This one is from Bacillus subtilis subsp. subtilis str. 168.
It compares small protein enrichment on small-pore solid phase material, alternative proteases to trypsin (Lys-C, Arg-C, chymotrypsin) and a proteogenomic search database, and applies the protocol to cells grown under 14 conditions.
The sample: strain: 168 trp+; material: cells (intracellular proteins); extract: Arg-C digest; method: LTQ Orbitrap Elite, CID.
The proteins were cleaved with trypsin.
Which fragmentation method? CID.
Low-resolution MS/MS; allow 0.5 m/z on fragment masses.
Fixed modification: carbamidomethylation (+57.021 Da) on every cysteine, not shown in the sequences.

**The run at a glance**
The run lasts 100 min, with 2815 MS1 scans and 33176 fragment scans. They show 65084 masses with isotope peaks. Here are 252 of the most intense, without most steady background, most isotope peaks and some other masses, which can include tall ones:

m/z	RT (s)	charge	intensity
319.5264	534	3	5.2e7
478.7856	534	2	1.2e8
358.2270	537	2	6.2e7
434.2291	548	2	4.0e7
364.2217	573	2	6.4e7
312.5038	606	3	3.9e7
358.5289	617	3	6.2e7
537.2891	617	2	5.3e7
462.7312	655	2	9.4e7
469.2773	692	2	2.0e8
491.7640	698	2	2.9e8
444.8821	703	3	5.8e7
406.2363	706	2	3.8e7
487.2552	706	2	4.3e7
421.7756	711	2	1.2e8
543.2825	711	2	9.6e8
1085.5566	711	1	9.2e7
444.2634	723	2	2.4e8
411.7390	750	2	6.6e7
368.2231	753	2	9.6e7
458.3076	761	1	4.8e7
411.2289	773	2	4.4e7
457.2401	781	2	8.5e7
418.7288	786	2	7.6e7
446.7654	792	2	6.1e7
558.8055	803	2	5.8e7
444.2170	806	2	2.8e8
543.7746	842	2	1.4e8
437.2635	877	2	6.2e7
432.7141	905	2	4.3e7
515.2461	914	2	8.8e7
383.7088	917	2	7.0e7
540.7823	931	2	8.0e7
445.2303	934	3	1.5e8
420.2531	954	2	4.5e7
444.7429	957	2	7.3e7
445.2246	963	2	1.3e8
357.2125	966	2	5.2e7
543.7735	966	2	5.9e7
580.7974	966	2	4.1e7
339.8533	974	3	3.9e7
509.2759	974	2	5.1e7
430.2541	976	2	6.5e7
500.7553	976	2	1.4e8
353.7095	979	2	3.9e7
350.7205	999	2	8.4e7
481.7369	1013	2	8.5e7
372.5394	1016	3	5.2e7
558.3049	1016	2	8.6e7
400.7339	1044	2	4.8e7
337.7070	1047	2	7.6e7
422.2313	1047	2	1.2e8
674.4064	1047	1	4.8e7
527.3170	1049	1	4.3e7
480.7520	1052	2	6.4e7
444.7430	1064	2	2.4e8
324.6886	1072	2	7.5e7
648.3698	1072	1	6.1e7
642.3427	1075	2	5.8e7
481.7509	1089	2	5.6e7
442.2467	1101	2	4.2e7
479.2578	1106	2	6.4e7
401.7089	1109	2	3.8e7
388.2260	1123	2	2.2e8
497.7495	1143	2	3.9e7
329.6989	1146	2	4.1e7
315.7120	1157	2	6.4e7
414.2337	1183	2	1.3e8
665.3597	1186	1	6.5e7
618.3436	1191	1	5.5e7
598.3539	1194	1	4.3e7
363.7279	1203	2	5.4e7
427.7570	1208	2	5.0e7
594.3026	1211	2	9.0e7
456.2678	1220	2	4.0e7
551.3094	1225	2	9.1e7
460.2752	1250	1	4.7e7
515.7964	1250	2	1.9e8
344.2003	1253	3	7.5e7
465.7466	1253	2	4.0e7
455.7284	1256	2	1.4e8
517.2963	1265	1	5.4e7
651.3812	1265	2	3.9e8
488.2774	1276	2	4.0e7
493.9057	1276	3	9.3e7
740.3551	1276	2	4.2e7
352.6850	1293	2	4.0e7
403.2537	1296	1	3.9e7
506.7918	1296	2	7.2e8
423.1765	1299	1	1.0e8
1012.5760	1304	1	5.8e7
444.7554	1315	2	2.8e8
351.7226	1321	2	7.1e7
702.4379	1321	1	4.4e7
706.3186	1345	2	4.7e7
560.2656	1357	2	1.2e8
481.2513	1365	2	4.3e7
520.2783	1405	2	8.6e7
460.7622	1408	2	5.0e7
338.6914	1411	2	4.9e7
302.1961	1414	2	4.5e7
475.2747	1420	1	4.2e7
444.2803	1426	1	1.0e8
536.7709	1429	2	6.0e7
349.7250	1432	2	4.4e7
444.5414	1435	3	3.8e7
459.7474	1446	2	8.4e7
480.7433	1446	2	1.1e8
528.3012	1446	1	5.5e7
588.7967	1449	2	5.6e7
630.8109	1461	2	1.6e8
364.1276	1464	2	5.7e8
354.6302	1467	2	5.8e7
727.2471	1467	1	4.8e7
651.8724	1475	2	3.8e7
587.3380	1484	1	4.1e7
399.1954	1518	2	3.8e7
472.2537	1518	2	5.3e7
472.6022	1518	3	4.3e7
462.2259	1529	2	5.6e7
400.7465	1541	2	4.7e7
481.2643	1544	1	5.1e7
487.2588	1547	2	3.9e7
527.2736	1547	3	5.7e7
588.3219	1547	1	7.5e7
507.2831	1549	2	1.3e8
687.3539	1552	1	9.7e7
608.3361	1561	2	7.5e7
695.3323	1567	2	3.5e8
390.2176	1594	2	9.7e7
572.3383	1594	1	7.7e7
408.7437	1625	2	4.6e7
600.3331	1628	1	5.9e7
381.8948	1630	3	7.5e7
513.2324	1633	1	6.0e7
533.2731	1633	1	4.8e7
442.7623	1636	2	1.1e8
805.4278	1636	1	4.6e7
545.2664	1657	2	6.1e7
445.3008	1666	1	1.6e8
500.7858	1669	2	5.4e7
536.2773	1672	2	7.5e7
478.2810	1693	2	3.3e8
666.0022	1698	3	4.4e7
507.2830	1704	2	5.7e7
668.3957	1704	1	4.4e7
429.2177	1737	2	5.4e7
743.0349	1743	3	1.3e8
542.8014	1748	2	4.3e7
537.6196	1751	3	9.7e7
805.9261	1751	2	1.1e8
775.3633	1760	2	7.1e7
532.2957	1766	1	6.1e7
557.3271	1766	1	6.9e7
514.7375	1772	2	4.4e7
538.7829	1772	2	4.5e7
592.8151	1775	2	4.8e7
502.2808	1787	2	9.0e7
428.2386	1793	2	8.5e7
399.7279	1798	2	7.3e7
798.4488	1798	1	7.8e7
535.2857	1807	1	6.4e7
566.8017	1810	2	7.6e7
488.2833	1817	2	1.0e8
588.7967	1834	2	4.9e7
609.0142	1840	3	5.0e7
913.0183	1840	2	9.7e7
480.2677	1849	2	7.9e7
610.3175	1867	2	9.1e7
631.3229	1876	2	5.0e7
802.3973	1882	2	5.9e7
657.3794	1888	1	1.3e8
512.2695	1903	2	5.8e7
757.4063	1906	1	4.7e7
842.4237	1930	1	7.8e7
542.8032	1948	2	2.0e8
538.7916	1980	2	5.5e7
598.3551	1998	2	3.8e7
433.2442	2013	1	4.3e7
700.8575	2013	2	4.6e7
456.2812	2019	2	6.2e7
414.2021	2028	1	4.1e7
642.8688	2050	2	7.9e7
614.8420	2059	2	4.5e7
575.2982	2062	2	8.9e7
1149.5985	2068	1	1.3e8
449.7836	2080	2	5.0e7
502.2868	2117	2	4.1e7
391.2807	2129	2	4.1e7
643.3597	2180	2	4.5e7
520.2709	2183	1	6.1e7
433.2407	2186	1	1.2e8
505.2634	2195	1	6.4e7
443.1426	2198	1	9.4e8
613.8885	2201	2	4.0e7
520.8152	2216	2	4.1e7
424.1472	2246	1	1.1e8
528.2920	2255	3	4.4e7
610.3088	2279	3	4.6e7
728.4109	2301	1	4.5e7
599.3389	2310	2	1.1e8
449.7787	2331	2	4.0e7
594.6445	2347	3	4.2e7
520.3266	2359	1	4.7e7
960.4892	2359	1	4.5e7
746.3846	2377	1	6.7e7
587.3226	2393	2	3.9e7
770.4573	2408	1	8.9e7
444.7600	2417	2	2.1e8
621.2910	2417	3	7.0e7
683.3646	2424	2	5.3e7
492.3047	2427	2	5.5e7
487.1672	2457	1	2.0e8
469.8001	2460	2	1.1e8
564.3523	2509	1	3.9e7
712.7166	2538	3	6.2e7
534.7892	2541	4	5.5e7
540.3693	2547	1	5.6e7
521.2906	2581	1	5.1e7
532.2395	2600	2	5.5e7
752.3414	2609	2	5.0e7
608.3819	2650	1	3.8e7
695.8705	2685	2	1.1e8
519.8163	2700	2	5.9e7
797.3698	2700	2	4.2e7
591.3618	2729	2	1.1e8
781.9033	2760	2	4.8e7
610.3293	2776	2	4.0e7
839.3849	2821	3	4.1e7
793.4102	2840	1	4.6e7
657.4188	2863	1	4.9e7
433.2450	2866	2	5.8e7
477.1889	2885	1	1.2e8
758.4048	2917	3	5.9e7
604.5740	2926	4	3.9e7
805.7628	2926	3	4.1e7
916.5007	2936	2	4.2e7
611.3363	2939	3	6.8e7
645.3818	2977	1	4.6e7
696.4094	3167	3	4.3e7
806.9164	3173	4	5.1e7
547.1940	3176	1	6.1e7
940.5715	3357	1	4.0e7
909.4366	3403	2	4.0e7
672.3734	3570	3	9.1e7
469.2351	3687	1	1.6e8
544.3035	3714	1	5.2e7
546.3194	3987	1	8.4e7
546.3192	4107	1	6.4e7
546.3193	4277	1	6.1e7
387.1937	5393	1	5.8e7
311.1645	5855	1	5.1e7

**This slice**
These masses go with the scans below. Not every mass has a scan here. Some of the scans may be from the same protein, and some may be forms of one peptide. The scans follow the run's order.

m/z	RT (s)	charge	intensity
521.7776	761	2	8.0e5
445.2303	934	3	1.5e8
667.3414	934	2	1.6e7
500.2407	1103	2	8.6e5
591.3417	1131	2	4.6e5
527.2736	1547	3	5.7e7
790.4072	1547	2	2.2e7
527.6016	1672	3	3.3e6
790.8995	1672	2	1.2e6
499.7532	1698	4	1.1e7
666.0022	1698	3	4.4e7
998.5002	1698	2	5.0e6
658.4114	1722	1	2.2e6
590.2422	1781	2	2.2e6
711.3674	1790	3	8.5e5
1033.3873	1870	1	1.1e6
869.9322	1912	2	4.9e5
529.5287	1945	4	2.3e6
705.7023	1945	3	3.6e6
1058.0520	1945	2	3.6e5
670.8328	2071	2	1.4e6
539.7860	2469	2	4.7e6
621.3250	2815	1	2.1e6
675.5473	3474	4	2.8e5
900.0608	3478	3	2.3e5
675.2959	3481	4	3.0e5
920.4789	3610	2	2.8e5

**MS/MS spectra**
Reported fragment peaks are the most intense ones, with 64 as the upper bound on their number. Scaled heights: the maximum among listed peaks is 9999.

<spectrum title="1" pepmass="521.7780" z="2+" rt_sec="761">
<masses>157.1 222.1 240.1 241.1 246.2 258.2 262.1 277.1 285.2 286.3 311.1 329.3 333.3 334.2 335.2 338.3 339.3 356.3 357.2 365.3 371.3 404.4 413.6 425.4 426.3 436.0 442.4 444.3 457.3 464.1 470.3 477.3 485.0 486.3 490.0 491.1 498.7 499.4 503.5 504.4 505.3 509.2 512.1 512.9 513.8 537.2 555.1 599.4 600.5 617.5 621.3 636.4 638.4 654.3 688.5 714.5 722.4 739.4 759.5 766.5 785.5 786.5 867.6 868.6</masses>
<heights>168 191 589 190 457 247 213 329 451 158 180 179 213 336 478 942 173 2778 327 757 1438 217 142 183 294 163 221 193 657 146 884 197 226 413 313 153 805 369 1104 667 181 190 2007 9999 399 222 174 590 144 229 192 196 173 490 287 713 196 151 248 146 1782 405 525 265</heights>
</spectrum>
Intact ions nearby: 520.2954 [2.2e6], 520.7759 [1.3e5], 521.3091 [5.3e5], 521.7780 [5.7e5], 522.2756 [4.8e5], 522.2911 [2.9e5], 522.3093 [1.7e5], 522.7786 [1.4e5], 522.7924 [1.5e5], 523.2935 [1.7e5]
Identified fragments:
y3	371.3
y4	470.3
y5	599.4
y6	714.5
y7	785.5
y8++	457.3
b2	258.2
b2-H2O	240.1
b4-H2O	426.3
b6-H2O	654.3
precursor-H2O++	512.9
y5 13C	600.5
y7 13C	786.5
Match: EKADEVPVR, probability 0.99
From: DNA-directed RNA polymerase subunit epsilon (rpoY, O31718)

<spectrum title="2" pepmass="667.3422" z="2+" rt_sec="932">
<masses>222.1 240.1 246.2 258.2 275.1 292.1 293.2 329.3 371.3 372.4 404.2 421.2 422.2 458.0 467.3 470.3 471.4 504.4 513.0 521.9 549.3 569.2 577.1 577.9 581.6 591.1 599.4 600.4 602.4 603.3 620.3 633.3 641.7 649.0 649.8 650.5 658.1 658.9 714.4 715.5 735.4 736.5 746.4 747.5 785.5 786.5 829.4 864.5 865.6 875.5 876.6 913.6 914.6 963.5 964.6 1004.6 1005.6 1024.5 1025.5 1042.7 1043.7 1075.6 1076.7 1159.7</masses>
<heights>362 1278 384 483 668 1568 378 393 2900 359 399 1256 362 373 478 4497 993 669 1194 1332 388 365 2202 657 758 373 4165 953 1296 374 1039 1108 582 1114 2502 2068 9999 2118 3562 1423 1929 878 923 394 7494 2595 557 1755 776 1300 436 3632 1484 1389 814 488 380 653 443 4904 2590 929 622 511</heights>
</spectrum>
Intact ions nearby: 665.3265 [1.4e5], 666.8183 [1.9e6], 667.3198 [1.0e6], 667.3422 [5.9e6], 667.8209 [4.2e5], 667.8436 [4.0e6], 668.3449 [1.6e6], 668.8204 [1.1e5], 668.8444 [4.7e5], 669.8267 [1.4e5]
Relative to scan 1, the neutral mass is about 291.13 Da heavier. Shared peaks include that scan's y3, y4, y5, y6 and y7. Shifted by that mass: scan 1's b2 to 549.3 (b4 here).
Identified fragments:
y3	371.3
y4	470.3
y5	599.4
y6	714.4
y7	785.5
y8	913.6
y9	1042.7
b2	292.1
b3	421.2
b4	549.3
b5	620.3
b6	735.4
b7	864.5
b8	963.5
b10	1159.7
y9-H2O++	513.0
y10-H2O++	577.1
b2-NH3	275.1
b3-NH3	404.2
y9++ or b9-H2O++	521.9
precursor-H2O++	658.1
y3 13C	372.4
b3 13C	422.2
y4 13C	471.4
y5 13C	600.4
y6 13C	715.5
b6 13C	736.5
y7 13C	786.5
b7 13C	865.6
y8 13C	914.6
b8 13C	964.6
y9 13C	1043.7
Match: YQEKADEVPVR, probability 0.99
From: DNA-directed RNA polymerase subunit epsilon (rpoY, O31718)

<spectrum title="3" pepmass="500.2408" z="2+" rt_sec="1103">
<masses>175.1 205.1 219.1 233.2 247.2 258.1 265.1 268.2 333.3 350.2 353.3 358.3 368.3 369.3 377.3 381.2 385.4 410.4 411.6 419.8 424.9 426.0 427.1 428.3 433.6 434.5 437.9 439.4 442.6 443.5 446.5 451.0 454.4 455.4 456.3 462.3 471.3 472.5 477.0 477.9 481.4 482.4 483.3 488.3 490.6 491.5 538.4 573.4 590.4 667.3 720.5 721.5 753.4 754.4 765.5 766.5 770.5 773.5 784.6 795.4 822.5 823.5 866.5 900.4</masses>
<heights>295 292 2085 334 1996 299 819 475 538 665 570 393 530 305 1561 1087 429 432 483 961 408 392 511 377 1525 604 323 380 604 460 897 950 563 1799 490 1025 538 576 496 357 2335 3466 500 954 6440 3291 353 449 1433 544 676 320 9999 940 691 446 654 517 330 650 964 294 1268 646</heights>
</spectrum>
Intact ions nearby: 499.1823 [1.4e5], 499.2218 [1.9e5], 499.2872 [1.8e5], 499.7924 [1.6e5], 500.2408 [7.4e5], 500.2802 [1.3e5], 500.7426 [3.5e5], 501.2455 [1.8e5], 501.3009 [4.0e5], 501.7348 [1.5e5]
Identified fragments:
y2	205.1
y3	333.3
y4	462.3
y5	590.4
y6	753.4
y6++	377.3
y7	900.4
y7++	451.0
b2	247.2
b3	410.4
b4	538.4
b6	795.4
b7	866.5
y5-NH3	573.4
a2	219.1
y6 13C	754.4
Match: VFYQEKAD, probability 0.99
From: DNA-directed RNA polymerase subunit epsilon (rpoY, O31718)

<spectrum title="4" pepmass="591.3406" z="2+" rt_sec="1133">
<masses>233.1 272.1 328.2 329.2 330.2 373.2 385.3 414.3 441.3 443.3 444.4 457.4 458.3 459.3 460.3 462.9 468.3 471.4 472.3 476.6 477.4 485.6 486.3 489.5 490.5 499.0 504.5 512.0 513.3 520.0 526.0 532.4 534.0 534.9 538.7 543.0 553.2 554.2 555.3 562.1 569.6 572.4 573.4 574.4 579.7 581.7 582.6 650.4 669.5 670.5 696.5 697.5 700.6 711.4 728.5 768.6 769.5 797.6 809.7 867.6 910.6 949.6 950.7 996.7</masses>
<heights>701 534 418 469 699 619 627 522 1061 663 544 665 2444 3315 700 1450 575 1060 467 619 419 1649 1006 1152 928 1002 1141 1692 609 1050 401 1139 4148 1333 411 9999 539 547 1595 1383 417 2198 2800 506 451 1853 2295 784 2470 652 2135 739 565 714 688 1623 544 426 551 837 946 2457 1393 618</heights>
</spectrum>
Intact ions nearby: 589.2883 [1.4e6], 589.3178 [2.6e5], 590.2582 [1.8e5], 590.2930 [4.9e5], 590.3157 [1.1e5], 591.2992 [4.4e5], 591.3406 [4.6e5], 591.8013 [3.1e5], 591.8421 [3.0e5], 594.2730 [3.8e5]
Identified fragments:
y2	272.1
y3	385.3
y4	532.4
y5	669.5
y6	768.6
y7	867.6
y8	996.7
y8++	499.0
b4	414.3
b5	513.3
b6	650.4
b7	797.6
b8	910.6
b9++	504.5
precursor-H2O++	582.6
y5 13C	670.5
Match: GKEVVHFIPR, probability 0.99
From: Bacilliredoxin BrxA (brxA, P54170)

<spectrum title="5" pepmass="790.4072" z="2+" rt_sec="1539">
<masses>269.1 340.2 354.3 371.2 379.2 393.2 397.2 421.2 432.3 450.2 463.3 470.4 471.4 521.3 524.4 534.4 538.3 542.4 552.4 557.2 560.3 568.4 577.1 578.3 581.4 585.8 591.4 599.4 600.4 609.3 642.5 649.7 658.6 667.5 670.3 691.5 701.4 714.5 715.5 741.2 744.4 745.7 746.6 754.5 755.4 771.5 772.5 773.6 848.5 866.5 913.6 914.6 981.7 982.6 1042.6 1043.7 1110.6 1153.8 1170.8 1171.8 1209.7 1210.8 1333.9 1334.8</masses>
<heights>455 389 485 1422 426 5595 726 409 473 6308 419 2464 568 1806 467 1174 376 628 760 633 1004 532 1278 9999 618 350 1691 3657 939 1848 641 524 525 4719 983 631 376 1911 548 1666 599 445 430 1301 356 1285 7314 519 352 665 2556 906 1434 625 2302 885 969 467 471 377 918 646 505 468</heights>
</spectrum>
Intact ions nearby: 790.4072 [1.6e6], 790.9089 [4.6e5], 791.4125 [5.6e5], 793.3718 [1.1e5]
Against scan 2, the neutral mass is about 246.13 Da heavier. The peaks in common include that scan's y3, y4, y5, y6, y8 and y9. Shifted by that mass: scan 2's b2 to 538.3 (b4 here), b5 to 866.5 (b7 here), b6 to 981.7 (b8 here), b7 to 1110.6 (b9 here), b8 to 1209.7 (b10 here).
Identified fragments:
y3	371.2
y4	470.4
y5	599.4
y6	714.5
y7++	393.2
y8	913.6
y9	1042.6
y10	1170.8
y11	1333.9
y11++	667.5
y12++	741.2
b4	538.3
b7	866.5
b8	981.7
b9	1110.6
b10	1209.7
y3-NH3	354.3
y5-H2O	581.4
b4-NH3	521.3
b7-H2O	848.5
y4 13C	471.4
y5 13C	600.4
y6 13C	715.5
y8 13C	914.6
b8 13C	982.6
y9 13C	1043.7
y10 13C	1171.8
b10 13C	1210.8
y11 13C	1334.8
Match: VFYQEKADEVPVR, probability 0.99
From: DNA-directed RNA polymerase subunit epsilon (rpoY, O31718)

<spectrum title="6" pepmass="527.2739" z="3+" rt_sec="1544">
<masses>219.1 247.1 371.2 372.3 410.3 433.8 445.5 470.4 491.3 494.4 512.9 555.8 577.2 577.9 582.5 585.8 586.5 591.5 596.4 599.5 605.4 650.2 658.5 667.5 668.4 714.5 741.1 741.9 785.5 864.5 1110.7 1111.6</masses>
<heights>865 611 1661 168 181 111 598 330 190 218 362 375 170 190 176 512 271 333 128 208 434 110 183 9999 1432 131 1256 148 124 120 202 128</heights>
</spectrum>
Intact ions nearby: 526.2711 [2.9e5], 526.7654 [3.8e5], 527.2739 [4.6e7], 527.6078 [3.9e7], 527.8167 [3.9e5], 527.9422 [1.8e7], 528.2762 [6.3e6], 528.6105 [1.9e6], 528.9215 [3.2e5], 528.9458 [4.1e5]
The same neutral mass as scan 5, in a different charge state and at about the same time. The peaks in common include that scan's b9, y3, y4, y5, y6, y11++ and y12++.
Identified fragments:
y3	371.2
y4	470.4
y5	599.5
y6	714.5
y7	785.5
y10++	585.8
y11++	667.5
y11+++	445.5
y12++	741.1
y12+++	494.4
b2	247.1
b9	1110.7
b9++	555.8
b10++	605.4
y9-H2O++	512.9
a2	219.1
y3 13C	372.3
b9 13C	1111.6
Match: VFYQEKADEVPVR, probability 0.99
From: DNA-directed RNA polymerase subunit epsilon (rpoY, O31718)

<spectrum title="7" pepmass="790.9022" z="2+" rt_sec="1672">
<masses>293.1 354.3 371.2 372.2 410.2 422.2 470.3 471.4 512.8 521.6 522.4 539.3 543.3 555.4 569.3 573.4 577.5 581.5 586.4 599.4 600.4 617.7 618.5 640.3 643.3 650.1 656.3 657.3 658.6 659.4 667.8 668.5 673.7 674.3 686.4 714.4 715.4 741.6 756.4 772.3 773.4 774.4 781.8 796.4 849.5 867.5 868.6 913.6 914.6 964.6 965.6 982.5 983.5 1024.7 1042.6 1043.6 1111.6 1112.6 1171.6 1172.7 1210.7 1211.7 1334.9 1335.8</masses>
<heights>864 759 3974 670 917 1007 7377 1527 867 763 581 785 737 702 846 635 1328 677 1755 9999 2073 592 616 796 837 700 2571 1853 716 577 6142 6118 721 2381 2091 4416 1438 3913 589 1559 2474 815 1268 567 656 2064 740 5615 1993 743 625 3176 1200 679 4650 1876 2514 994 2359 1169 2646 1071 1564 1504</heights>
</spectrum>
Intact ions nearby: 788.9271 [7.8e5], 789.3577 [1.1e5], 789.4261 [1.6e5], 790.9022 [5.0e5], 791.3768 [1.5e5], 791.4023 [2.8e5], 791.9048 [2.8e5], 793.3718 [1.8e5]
Against scan 6, the neutral mass is about 0.99 Da heavier. Shared peaks include scan 6's y3, y4, y5, y6, y11++ and y12++.
Identified fragments:
y3	371.2
y4	470.3
y5	599.4
y6	714.4
y8	913.6
y9	1042.6
y10	1171.6
y10++	586.4
y11++	667.8
y12++	741.6
b3	410.2
b4	539.3
b6	796.4
b7	867.5
b8	982.5
b9	1111.6
b10	1210.7
y3-NH3	354.3
y5-H2O	581.5
y9-H2O	1024.7
y9-H2O++	512.8
y10-H2O++	577.5
b7-H2O	849.5
b8-H2O	964.6
a5	640.3
precursor-H2O++	781.8
y3 13C	372.2
y4 13C	471.4
y5 13C	600.4
y6 13C	715.4
b7 13C	868.6
y8 13C	914.6
b8 13C	983.5
y9 13C	1043.6
b9 13C	1112.6
y10 13C	1172.7
b10 13C	1211.7
Match: VFYQ(deam)EKADEVPVR, probability 0.99
From: DNA-directed RNA polymerase subunit epsilon (rpoY, O31718)

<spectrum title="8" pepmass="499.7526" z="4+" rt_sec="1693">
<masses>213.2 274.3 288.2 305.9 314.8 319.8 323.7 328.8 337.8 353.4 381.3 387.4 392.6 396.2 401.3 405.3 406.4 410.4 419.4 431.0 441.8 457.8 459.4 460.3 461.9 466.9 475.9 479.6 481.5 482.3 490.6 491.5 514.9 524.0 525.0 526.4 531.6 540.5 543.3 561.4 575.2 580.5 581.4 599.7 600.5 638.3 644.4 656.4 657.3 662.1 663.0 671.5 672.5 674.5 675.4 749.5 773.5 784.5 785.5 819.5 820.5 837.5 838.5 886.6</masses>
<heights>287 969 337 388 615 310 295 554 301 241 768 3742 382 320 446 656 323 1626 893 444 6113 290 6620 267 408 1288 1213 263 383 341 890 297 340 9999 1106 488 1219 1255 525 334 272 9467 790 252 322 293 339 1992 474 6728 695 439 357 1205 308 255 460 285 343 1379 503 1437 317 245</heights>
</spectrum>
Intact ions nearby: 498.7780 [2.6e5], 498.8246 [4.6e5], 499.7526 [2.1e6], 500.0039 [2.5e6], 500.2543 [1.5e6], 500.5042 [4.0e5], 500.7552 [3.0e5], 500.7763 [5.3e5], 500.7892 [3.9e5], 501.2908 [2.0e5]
Identified fragments:
y2	274.3
y8++	459.4
y9++	524.0
y10+++	387.4
y11+++	441.8
b5	561.4
b7	837.5
b7++	419.4
b8++	475.9
b9++	540.5
b5-H2O	543.3
b8-H2O++	466.9
b9-H2O++	531.6
y10++ or y15+++	580.5
b6-H2O or y5-H2O	656.4
y11++ or b12++	662.1
y5 or b6	674.5
y14++ or b7-H2O	819.5
b7 13C	838.5
Match: EKTDSLYIEGVSERDVR, probability 0.99
From: DNA-directed RNA polymerase subunit epsilon (rpoY, O31718)

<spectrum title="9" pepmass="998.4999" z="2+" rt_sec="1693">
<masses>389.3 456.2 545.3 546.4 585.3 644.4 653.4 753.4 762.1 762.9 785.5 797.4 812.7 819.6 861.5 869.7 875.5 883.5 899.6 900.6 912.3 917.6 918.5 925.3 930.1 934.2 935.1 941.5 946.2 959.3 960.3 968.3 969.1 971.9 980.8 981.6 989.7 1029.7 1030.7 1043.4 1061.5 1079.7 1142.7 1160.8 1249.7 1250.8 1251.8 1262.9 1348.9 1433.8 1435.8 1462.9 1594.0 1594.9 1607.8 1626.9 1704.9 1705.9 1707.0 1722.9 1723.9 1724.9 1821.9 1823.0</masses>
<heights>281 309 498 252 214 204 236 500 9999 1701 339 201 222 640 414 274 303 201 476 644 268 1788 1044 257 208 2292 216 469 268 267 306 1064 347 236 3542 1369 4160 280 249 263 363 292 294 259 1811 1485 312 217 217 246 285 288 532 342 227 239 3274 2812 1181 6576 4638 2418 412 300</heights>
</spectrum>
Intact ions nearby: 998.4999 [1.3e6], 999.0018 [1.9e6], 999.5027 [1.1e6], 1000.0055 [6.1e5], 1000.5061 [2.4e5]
Identified fragments:
y3	389.3
y4	545.3
y8	917.6
y12	1435.8
y13++	762.1
y16++	934.2
b9	1079.7
b14	1607.8
b15	1722.9
b16	1821.9
y8-H2O	899.6
y8-NH3	900.6
y9-NH3	1029.7
y10-NH3	1142.7
b4-H2O	456.2
b9-H2O	1061.5
b13-H2O	1433.8
b15-H2O	1704.9
precursor-H2O++	989.7
y8 13C	918.5
b15 13C	1723.9
b16 13C	1823.0
Match: EKTDSLYIEGVSERDVR, probability 0.99
From: DNA-directed RNA polymerase subunit epsilon (rpoY, O31718)

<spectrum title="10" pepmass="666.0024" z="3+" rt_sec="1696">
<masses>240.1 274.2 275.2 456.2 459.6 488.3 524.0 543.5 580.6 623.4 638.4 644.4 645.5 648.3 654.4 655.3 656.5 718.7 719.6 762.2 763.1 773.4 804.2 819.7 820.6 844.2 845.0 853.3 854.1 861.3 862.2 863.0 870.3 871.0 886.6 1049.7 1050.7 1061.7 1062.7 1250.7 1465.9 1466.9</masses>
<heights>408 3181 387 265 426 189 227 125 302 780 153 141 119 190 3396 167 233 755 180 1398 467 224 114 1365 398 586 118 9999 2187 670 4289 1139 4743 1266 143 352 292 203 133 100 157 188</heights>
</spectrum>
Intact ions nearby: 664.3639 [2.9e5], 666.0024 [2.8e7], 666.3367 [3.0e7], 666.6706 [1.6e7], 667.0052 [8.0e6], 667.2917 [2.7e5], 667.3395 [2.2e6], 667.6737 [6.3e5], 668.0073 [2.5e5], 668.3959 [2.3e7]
Same neutral mass as scan 8, in a different charge state and at about the same time. The peaks in common include scan 8's y2, y8++ and y9++.
Identified fragments:
y2	274.2
y8++	459.6
y9++	524.0
y12++	718.7
y13++	762.2
y14++	819.7
y15++	870.3
b15++	862.2
b2-H2O	240.1
b4-H2O	456.2
b15-H2O++ or b15-NH3++	853.3
Match: EKTDSLYIEGVSERDVR, probability 0.99
From: DNA-directed RNA polymerase subunit epsilon (rpoY, O31718)

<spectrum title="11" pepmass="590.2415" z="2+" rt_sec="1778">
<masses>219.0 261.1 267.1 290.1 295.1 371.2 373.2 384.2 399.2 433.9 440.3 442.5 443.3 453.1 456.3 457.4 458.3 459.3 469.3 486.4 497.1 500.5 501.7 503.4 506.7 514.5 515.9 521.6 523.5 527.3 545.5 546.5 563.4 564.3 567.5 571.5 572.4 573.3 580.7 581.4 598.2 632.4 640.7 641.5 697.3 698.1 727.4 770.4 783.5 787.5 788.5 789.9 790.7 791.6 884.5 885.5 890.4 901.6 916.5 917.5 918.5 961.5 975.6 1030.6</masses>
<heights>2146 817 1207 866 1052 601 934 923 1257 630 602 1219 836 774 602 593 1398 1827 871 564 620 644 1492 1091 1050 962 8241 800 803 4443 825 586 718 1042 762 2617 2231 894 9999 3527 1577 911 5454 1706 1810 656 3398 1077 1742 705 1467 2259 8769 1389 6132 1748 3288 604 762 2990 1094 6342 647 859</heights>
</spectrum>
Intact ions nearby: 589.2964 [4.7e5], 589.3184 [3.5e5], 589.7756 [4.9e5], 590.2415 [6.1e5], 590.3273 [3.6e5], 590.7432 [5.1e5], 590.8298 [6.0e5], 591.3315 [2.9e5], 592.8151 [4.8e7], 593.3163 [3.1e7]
Identified fragments:
y3	469.3
y4	598.2
y5	727.4
y6	890.4
y7	961.5
b2	219.0
b3	290.1
b4	453.1
b5-H2O	564.3
precursor-H2O++	581.4
Match: SMAYEEYMR, probability 0.99
From: Bacilliredoxin BrxA (brxA, P54170)

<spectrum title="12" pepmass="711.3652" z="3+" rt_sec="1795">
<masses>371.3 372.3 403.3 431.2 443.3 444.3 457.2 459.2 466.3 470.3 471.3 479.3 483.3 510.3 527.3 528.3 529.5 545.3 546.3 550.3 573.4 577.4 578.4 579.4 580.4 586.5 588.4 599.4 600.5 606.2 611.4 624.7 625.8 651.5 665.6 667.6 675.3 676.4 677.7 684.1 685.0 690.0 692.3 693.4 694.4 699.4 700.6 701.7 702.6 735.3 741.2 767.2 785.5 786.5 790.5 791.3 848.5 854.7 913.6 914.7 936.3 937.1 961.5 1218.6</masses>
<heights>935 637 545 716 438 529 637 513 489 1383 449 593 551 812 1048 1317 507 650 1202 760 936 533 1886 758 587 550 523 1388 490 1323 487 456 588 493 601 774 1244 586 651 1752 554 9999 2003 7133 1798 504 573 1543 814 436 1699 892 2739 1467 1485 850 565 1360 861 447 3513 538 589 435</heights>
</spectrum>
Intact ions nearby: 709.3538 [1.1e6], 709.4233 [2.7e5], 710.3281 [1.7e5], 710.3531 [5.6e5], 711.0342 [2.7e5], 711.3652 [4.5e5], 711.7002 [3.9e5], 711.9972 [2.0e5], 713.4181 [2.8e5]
Identified fragments:
y3	371.3
y4	470.3
y5	599.4
y7	785.5
y8	913.6
y11++	667.6
y12++	741.2
y13++	790.5
y14++	854.7
y15++	936.3
b5	651.5
b7	961.5
b8++	545.3
b9	1218.6
b12++	767.2
y4 13C	471.3
y5 13C	600.5
y7 13C	786.5
y8 13C	914.7
Match: M(ox)IYKVFYQEKADEVPVR selected as M+1, probability 0.95
From: DNA-directed RNA polymerase subunit epsilon (rpoY, O31718)

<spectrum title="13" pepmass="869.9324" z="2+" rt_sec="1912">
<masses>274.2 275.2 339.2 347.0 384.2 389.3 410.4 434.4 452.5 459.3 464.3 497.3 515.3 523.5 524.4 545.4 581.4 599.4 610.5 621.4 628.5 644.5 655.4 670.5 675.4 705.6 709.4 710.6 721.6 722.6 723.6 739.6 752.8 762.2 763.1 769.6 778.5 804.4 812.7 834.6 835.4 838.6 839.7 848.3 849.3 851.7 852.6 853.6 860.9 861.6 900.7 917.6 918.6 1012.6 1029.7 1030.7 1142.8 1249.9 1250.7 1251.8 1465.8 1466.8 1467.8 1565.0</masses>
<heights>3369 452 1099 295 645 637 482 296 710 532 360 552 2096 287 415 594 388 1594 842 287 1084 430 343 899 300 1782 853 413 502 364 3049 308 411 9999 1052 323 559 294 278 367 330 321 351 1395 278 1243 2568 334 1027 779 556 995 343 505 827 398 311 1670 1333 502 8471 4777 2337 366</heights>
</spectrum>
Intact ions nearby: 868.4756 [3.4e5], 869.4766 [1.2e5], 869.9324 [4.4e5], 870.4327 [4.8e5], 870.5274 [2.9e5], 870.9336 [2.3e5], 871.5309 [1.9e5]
Compared with scan 9, the neutral mass is about 257.13 Da lighter. The peaks in common include scan 9's y4, y8 and y13++. Moved by the same mass: that scan's b15 to 1465.8 (b13 here), b16 to 1565.0 (b14 here).
Identified fragments:
y2	274.2
y4	545.4
y8	917.6
y8++	459.3
y13++	762.2
b13	1465.8
b14	1565.0
y8-NH3	900.7
y9-NH3	1029.7
y10-NH3	1142.8
y12-H2O++	709.4
b6-H2O	675.4
b7-H2O	804.4
precursor-H2O++	860.9
y8 13C	918.6
y9-NH3 13C	1030.7
b13 13C	1466.8
Match: TDSLYIEGVSERDVR, probability 0.98
From: DNA-directed RNA polymerase subunit epsilon (rpoY, O31718)

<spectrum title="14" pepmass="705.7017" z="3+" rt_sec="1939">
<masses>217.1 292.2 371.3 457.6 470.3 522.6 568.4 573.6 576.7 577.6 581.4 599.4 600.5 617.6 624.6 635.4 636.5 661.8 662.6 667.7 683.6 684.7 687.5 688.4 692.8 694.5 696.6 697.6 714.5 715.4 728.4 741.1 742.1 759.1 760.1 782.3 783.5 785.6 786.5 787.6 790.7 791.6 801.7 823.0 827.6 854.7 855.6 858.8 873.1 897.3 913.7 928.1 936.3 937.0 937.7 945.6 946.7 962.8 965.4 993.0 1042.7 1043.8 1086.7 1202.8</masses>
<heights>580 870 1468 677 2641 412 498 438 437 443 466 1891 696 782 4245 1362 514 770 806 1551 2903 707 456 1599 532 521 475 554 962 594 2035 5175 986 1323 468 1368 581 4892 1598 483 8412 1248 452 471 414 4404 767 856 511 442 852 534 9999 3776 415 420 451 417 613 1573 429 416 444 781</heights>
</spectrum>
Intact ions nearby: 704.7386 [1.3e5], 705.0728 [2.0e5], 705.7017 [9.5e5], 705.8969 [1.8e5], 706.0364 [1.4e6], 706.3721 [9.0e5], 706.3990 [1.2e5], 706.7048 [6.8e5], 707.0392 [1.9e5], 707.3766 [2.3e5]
Compared with scan 6, this peptide measures about 535.28 Da heavier. Recurring here: that scan's y3, y4, y5, y6, y7, y11++ and y12++. Moved by the same mass, divided by the ion's charge: scan 6's b2 to 782.3 (b6 here), b10++ to 873.1 (b14++ here).
Identified fragments:
y3	371.3
y4	470.3
y5	599.4
y6	714.5
y7	785.6
y8	913.7
y8++	457.6
y9	1042.7
y11++	667.7
y12++	741.1
y13++	790.7
y14++	854.7
y15++	936.3
y15+++	624.6
y16++	993.0
b5	635.4
b6	782.3
b7	945.6
b9	1202.8
b12++	759.1
b14++	873.1
y5-H2O	581.4
y5 13C	600.5
b5 13C	636.5
b6 13C	783.5
y7 13C	786.5
Match: MIYKVFYQEKADEVPVR, probability 0.99
From: DNA-directed RNA polymerase subunit epsilon (rpoY, O31718)

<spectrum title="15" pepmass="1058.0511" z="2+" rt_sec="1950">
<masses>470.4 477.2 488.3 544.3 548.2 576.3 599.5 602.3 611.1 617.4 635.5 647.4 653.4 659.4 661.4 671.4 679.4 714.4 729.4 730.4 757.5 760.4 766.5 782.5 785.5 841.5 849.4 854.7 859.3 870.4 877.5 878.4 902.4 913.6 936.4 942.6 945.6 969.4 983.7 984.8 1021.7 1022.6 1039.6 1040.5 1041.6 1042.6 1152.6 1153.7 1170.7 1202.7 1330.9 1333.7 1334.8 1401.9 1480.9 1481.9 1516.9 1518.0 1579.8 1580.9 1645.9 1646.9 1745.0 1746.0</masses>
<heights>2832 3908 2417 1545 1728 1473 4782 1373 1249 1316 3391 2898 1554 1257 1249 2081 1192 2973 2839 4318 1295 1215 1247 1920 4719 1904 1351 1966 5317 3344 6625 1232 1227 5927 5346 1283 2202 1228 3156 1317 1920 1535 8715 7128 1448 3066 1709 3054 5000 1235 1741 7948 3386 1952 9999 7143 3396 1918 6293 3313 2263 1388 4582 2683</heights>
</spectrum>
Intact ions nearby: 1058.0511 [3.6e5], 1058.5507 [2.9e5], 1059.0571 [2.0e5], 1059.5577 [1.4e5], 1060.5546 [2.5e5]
The same neutral mass as scan 14, at another charge and at about the same time. Shared peaks include that scan's y4, y5, y6, y7, y8, y9, y14++ and y15++.
Identified fragments:
y4	470.4
y5	599.5
y6	714.4
y7	785.5
y8	913.6
y9	1042.6
y10	1170.7
y11	1333.7
y12	1480.9
y13	1579.8
y14++	854.7
y15++	936.4
b5	635.5
b6	782.5
b7	945.6
b9	1202.7
b10	1330.9
b11	1401.9
b12	1516.9
b13	1645.9
b14	1745.0
y10-H2O	1152.6
b5-H2O	617.4
y11 13C	1334.8
y12 13C	1481.9
b12 13C	1518.0
y13 13C	1580.9
b13 13C	1646.9
b14 13C	1746.0
Match: MIYKVFYQEKADEVPVR, probability 0.99
From: DNA-directed RNA polymerase subunit epsilon (rpoY, O31718)

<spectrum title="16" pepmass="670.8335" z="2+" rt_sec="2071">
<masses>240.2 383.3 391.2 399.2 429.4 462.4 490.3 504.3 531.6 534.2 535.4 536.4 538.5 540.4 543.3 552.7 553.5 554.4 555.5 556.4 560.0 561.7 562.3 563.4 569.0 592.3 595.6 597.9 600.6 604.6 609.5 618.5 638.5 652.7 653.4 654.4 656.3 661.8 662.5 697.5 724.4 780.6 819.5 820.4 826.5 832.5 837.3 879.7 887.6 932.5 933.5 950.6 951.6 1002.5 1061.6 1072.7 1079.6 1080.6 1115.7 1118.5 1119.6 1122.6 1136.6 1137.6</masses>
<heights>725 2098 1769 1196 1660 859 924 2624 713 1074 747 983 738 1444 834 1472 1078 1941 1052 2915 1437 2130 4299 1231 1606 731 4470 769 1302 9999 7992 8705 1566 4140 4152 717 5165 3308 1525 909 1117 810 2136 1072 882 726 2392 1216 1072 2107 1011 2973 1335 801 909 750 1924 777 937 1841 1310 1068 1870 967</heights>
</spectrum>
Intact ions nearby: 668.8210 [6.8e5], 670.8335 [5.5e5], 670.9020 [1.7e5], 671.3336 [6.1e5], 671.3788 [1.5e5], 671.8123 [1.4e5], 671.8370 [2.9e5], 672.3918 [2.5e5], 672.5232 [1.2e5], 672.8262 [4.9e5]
Identified fragments:
y4	391.2
y5	504.3
y7	780.6
b7	837.3
b8	950.6
b9	1079.6
b10	1136.6
b11++	618.5
b2-H2O	240.2
b5-H2O	543.3
b6-H2O	656.3
b7-H2O	819.5
b8-H2O	932.5
b9-H2O	1061.6
b10-H2O	1118.5
precursor-H2O++	661.8
b8 13C	951.6
b9 13C	1080.6
b10 13C	1137.6
Match: EKTDSLYIEGVS, probability 0.99
From: DNA-directed RNA polymerase subunit epsilon (rpoY, O31718)

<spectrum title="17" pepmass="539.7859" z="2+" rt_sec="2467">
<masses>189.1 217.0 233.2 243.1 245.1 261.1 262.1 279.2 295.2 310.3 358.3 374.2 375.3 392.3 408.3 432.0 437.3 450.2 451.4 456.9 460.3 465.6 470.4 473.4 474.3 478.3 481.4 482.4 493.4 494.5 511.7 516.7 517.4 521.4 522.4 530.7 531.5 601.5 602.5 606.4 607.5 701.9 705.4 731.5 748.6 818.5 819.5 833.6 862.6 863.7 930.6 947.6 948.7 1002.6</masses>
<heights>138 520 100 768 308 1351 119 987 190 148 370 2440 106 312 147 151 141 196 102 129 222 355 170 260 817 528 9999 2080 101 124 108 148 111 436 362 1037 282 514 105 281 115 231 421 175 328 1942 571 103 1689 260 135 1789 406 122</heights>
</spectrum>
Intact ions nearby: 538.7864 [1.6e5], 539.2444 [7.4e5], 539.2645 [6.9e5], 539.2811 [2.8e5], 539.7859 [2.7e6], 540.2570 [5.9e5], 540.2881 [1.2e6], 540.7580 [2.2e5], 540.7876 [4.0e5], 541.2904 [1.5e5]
Identified fragments:
y2	261.1
y3	374.2
y4	473.4
y5	601.5
y6	748.6
y7	862.6
b2	217.0
b4	478.3
b5	606.4
b6	705.4
b7	818.5
b8	947.6
b8++	474.3
y2-H2O	243.1
b4-H2O	460.3
precursor-H2O++	530.7
y3 13C	375.3
y5 13C	602.5
b5 13C	607.5
b7 13C	819.5
y7 13C	863.7
b8 13C	948.7
Match: SENFKVLEL, probability 0.90
From: DNA-directed RNA polymerase subunit epsilon (rpoY, O31718)

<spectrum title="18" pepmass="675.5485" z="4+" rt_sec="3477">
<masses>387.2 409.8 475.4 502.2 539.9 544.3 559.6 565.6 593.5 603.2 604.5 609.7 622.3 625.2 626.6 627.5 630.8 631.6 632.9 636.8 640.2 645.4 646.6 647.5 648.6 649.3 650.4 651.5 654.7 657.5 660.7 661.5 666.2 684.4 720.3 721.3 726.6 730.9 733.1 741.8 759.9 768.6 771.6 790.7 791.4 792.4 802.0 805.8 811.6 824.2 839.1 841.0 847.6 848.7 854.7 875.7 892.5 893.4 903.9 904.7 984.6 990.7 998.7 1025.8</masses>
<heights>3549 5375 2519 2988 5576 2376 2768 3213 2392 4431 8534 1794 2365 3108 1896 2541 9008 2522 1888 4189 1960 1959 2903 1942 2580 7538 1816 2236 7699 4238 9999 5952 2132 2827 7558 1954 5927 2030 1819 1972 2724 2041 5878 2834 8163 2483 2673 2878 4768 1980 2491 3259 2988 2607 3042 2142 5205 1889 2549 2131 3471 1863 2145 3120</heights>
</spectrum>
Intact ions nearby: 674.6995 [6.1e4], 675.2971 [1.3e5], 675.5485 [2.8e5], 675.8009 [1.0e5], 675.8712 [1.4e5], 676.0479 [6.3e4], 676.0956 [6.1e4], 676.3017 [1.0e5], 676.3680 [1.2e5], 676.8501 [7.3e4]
Identified fragments:
y3	387.2
y4	502.2
y5	649.3
y6	720.3
y7	791.4
y8	892.5
y15++	875.7
y17++	998.7
y22+++	854.7
b7++	409.8
b8++	475.4
b9++	539.9
b10++	604.5
b12++	726.6
b13++	790.7
b14++	847.6
b14+++	565.6
b18++	1025.8
b20+++	771.6
b22+++	841.0
b17+++ or b11++	660.7
y5 13C	650.4
y6 13C	721.3
y7 13C	792.4
y8 13C	893.4
Match: HEIEGHDMEEIMKNLTAAFDAHC selected as M+1, probability 0.80 or HEIEGHDMEEIMKN(deam)LTAAFDAHC, probability 0.10
From: Bacilliredoxin BrxA (brxA, P54170)

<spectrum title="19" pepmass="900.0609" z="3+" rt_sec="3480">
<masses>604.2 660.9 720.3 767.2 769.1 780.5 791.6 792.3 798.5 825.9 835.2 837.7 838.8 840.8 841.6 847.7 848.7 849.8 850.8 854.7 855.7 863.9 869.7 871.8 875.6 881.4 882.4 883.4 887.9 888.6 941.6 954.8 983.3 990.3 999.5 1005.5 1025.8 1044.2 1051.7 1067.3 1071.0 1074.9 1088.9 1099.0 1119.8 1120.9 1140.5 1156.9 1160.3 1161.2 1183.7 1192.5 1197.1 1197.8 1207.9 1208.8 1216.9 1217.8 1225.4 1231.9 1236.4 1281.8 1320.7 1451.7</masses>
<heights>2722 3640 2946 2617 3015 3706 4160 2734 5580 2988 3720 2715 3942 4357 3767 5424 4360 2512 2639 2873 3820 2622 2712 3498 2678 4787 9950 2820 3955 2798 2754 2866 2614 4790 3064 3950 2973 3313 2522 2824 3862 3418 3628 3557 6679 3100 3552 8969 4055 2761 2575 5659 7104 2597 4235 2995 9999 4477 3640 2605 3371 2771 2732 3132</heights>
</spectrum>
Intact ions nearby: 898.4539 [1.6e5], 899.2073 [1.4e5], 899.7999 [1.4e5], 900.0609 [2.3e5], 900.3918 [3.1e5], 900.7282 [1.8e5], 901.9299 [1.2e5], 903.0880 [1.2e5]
Identified fragments:
y6	720.3
y7	791.6
y9	1005.5
y10	1119.8
y15++	875.6
y18++	1067.3
y20++	1160.3
y21++	1216.9
y22+++	854.7
b11	1320.7
b12	1451.7
b14++	847.7
b16++	954.8
b17++	990.3
b18++	1025.8
b20++	1156.9
b21++	1192.5
b10 or y21-H2O++	1207.9
y10 13C	1120.9
Match: HEIEGHDMEEIMKNLTAAFDAHC, probability 0.99
From: Bacilliredoxin BrxA (brxA, P54170)

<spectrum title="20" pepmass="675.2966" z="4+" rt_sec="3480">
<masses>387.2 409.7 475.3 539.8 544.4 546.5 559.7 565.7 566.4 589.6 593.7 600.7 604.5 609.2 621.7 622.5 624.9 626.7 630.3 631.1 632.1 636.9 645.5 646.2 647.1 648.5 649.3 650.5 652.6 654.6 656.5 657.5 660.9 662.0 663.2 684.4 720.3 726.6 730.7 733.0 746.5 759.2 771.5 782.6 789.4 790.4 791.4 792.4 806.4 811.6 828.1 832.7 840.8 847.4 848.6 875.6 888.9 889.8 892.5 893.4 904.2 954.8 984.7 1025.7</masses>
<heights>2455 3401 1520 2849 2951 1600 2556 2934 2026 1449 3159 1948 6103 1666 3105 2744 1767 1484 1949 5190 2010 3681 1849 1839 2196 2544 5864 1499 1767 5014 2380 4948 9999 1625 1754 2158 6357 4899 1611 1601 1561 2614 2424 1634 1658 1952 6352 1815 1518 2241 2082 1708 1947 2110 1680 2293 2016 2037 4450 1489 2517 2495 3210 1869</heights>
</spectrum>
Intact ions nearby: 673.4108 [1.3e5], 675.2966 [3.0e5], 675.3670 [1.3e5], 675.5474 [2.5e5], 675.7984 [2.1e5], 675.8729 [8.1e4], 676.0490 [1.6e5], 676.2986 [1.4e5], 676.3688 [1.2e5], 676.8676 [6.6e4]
The same neutral mass as scan 19, in a different charge state and at about the same time. Shared peaks include that scan's b14++, b18++, y6, y7 and y15++.
Identified fragments:
y3	387.2
y5	649.3
y6	720.3
y7	791.4
y8	892.5
y13++	746.5
y15++	875.6
b5	566.4
b7++	409.7
b8++	475.3
b9++	539.8
b10++	604.5
b11++	660.9
b12++	726.6
b14++	847.4
b15++	904.2
b16+++	636.9
b18++	1025.7
b13++ or a7	790.4
y5 13C	650.5
y7 13C	792.4
y8 13C	893.4
Match: HEIEGHDMEEIMKNLTAAFDAHC, probability 0.99
From: Bacilliredoxin BrxA (brxA, P54170)

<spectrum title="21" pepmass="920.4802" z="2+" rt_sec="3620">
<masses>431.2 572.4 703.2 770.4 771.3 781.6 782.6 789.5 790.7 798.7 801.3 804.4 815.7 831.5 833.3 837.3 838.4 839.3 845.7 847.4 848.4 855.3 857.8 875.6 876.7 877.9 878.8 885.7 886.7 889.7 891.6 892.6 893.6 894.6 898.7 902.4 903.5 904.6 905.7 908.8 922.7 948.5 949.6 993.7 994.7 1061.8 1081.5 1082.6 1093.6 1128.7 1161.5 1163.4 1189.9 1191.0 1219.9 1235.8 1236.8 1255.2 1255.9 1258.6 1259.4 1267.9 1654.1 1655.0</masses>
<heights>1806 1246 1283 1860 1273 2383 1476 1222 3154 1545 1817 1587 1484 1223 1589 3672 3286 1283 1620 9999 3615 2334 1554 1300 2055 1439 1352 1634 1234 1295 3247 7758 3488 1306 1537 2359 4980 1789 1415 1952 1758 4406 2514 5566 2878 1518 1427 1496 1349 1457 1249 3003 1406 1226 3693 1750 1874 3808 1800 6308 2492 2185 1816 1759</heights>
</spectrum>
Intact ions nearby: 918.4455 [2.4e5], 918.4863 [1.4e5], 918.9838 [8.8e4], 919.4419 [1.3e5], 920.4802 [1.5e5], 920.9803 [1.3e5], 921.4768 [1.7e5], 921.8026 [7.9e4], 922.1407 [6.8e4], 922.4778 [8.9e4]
Identified fragments:
y8	847.4
y9	948.5
y10	1061.8
b7	892.6
b8	993.7
b10	1189.9
b14++	790.7
b7-NH3	875.6
y8 13C	848.4
b7 13C	893.6
y9 13C	949.6
b8 13C	994.7
b10 13C	1191.0
Match: KFNIEFITPVDGAFLE, probability 0.45
From: DNA-directed RNA polymerase subunit epsilon (rpoY, O31718), if the peptide is right

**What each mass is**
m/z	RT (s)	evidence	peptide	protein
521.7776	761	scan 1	EKADEVPVR	rpoY
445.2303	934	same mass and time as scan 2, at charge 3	YQEKADEVPVR	rpoY
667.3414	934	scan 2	YQEKADEVPVR	rpoY
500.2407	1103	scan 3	VFYQEKAD	rpoY
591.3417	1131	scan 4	GKEVVHFIPR	brxA
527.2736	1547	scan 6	VFYQEKADEVPVR	rpoY
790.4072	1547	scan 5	VFYQEKADEVPVR	rpoY
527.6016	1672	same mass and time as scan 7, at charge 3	VFYQ(deam)EKADEVPVR	rpoY
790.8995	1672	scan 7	VFYQ(deam)EKADEVPVR	rpoY
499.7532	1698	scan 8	EKTDSLYIEGVSERDVR	rpoY
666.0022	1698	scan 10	EKTDSLYIEGVSERDVR	rpoY
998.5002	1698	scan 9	EKTDSLYIEGVSERDVR	rpoY
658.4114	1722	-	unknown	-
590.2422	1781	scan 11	SMAYEEYMR	brxA
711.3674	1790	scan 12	M(ox)IYKVFYQEKADEVPVR selected as M+1	rpoY
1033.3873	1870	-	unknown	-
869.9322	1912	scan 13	TDSLYIEGVSERDVR	rpoY
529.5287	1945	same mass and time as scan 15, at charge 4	MIYKVFYQEKADEVPVR	rpoY
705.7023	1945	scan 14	MIYKVFYQEKADEVPVR	rpoY
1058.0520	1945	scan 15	MIYKVFYQEKADEVPVR	rpoY
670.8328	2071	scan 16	EKTDSLYIEGVS	rpoY
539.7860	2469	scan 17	SENFKVLEL	rpoY
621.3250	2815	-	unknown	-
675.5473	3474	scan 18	HEIEGHDMEEIMKNLTAAFDAHC selected as M+1 (uncertain)	brxA
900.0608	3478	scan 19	HEIEGHDMEEIMKNLTAAFDAHC	brxA
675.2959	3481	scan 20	HEIEGHDMEEIMKNLTAAFDAHC	brxA
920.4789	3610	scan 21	KFNIEFITPVDGAFLE (only a guess)	rpoY, if the peptide is right

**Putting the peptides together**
- Scans 1, 2, 3, 5, 6, 7, 8, 9, 10, 12, 13, 14, 15, 16 and 17: 9 peptides of DNA-directed RNA polymerase subunit epsilon (rpoY, O31718). These scans cover residues 1-34 and 61-69 of its 69 residues. Scan 21 may belong here too.
- Scans 4, 11, 18, 19 and 20: 3 peptides of Bacilliredoxin BrxA (brxA, P54170). These scans cover residues 2-10 and 112-144 of its 144 residues.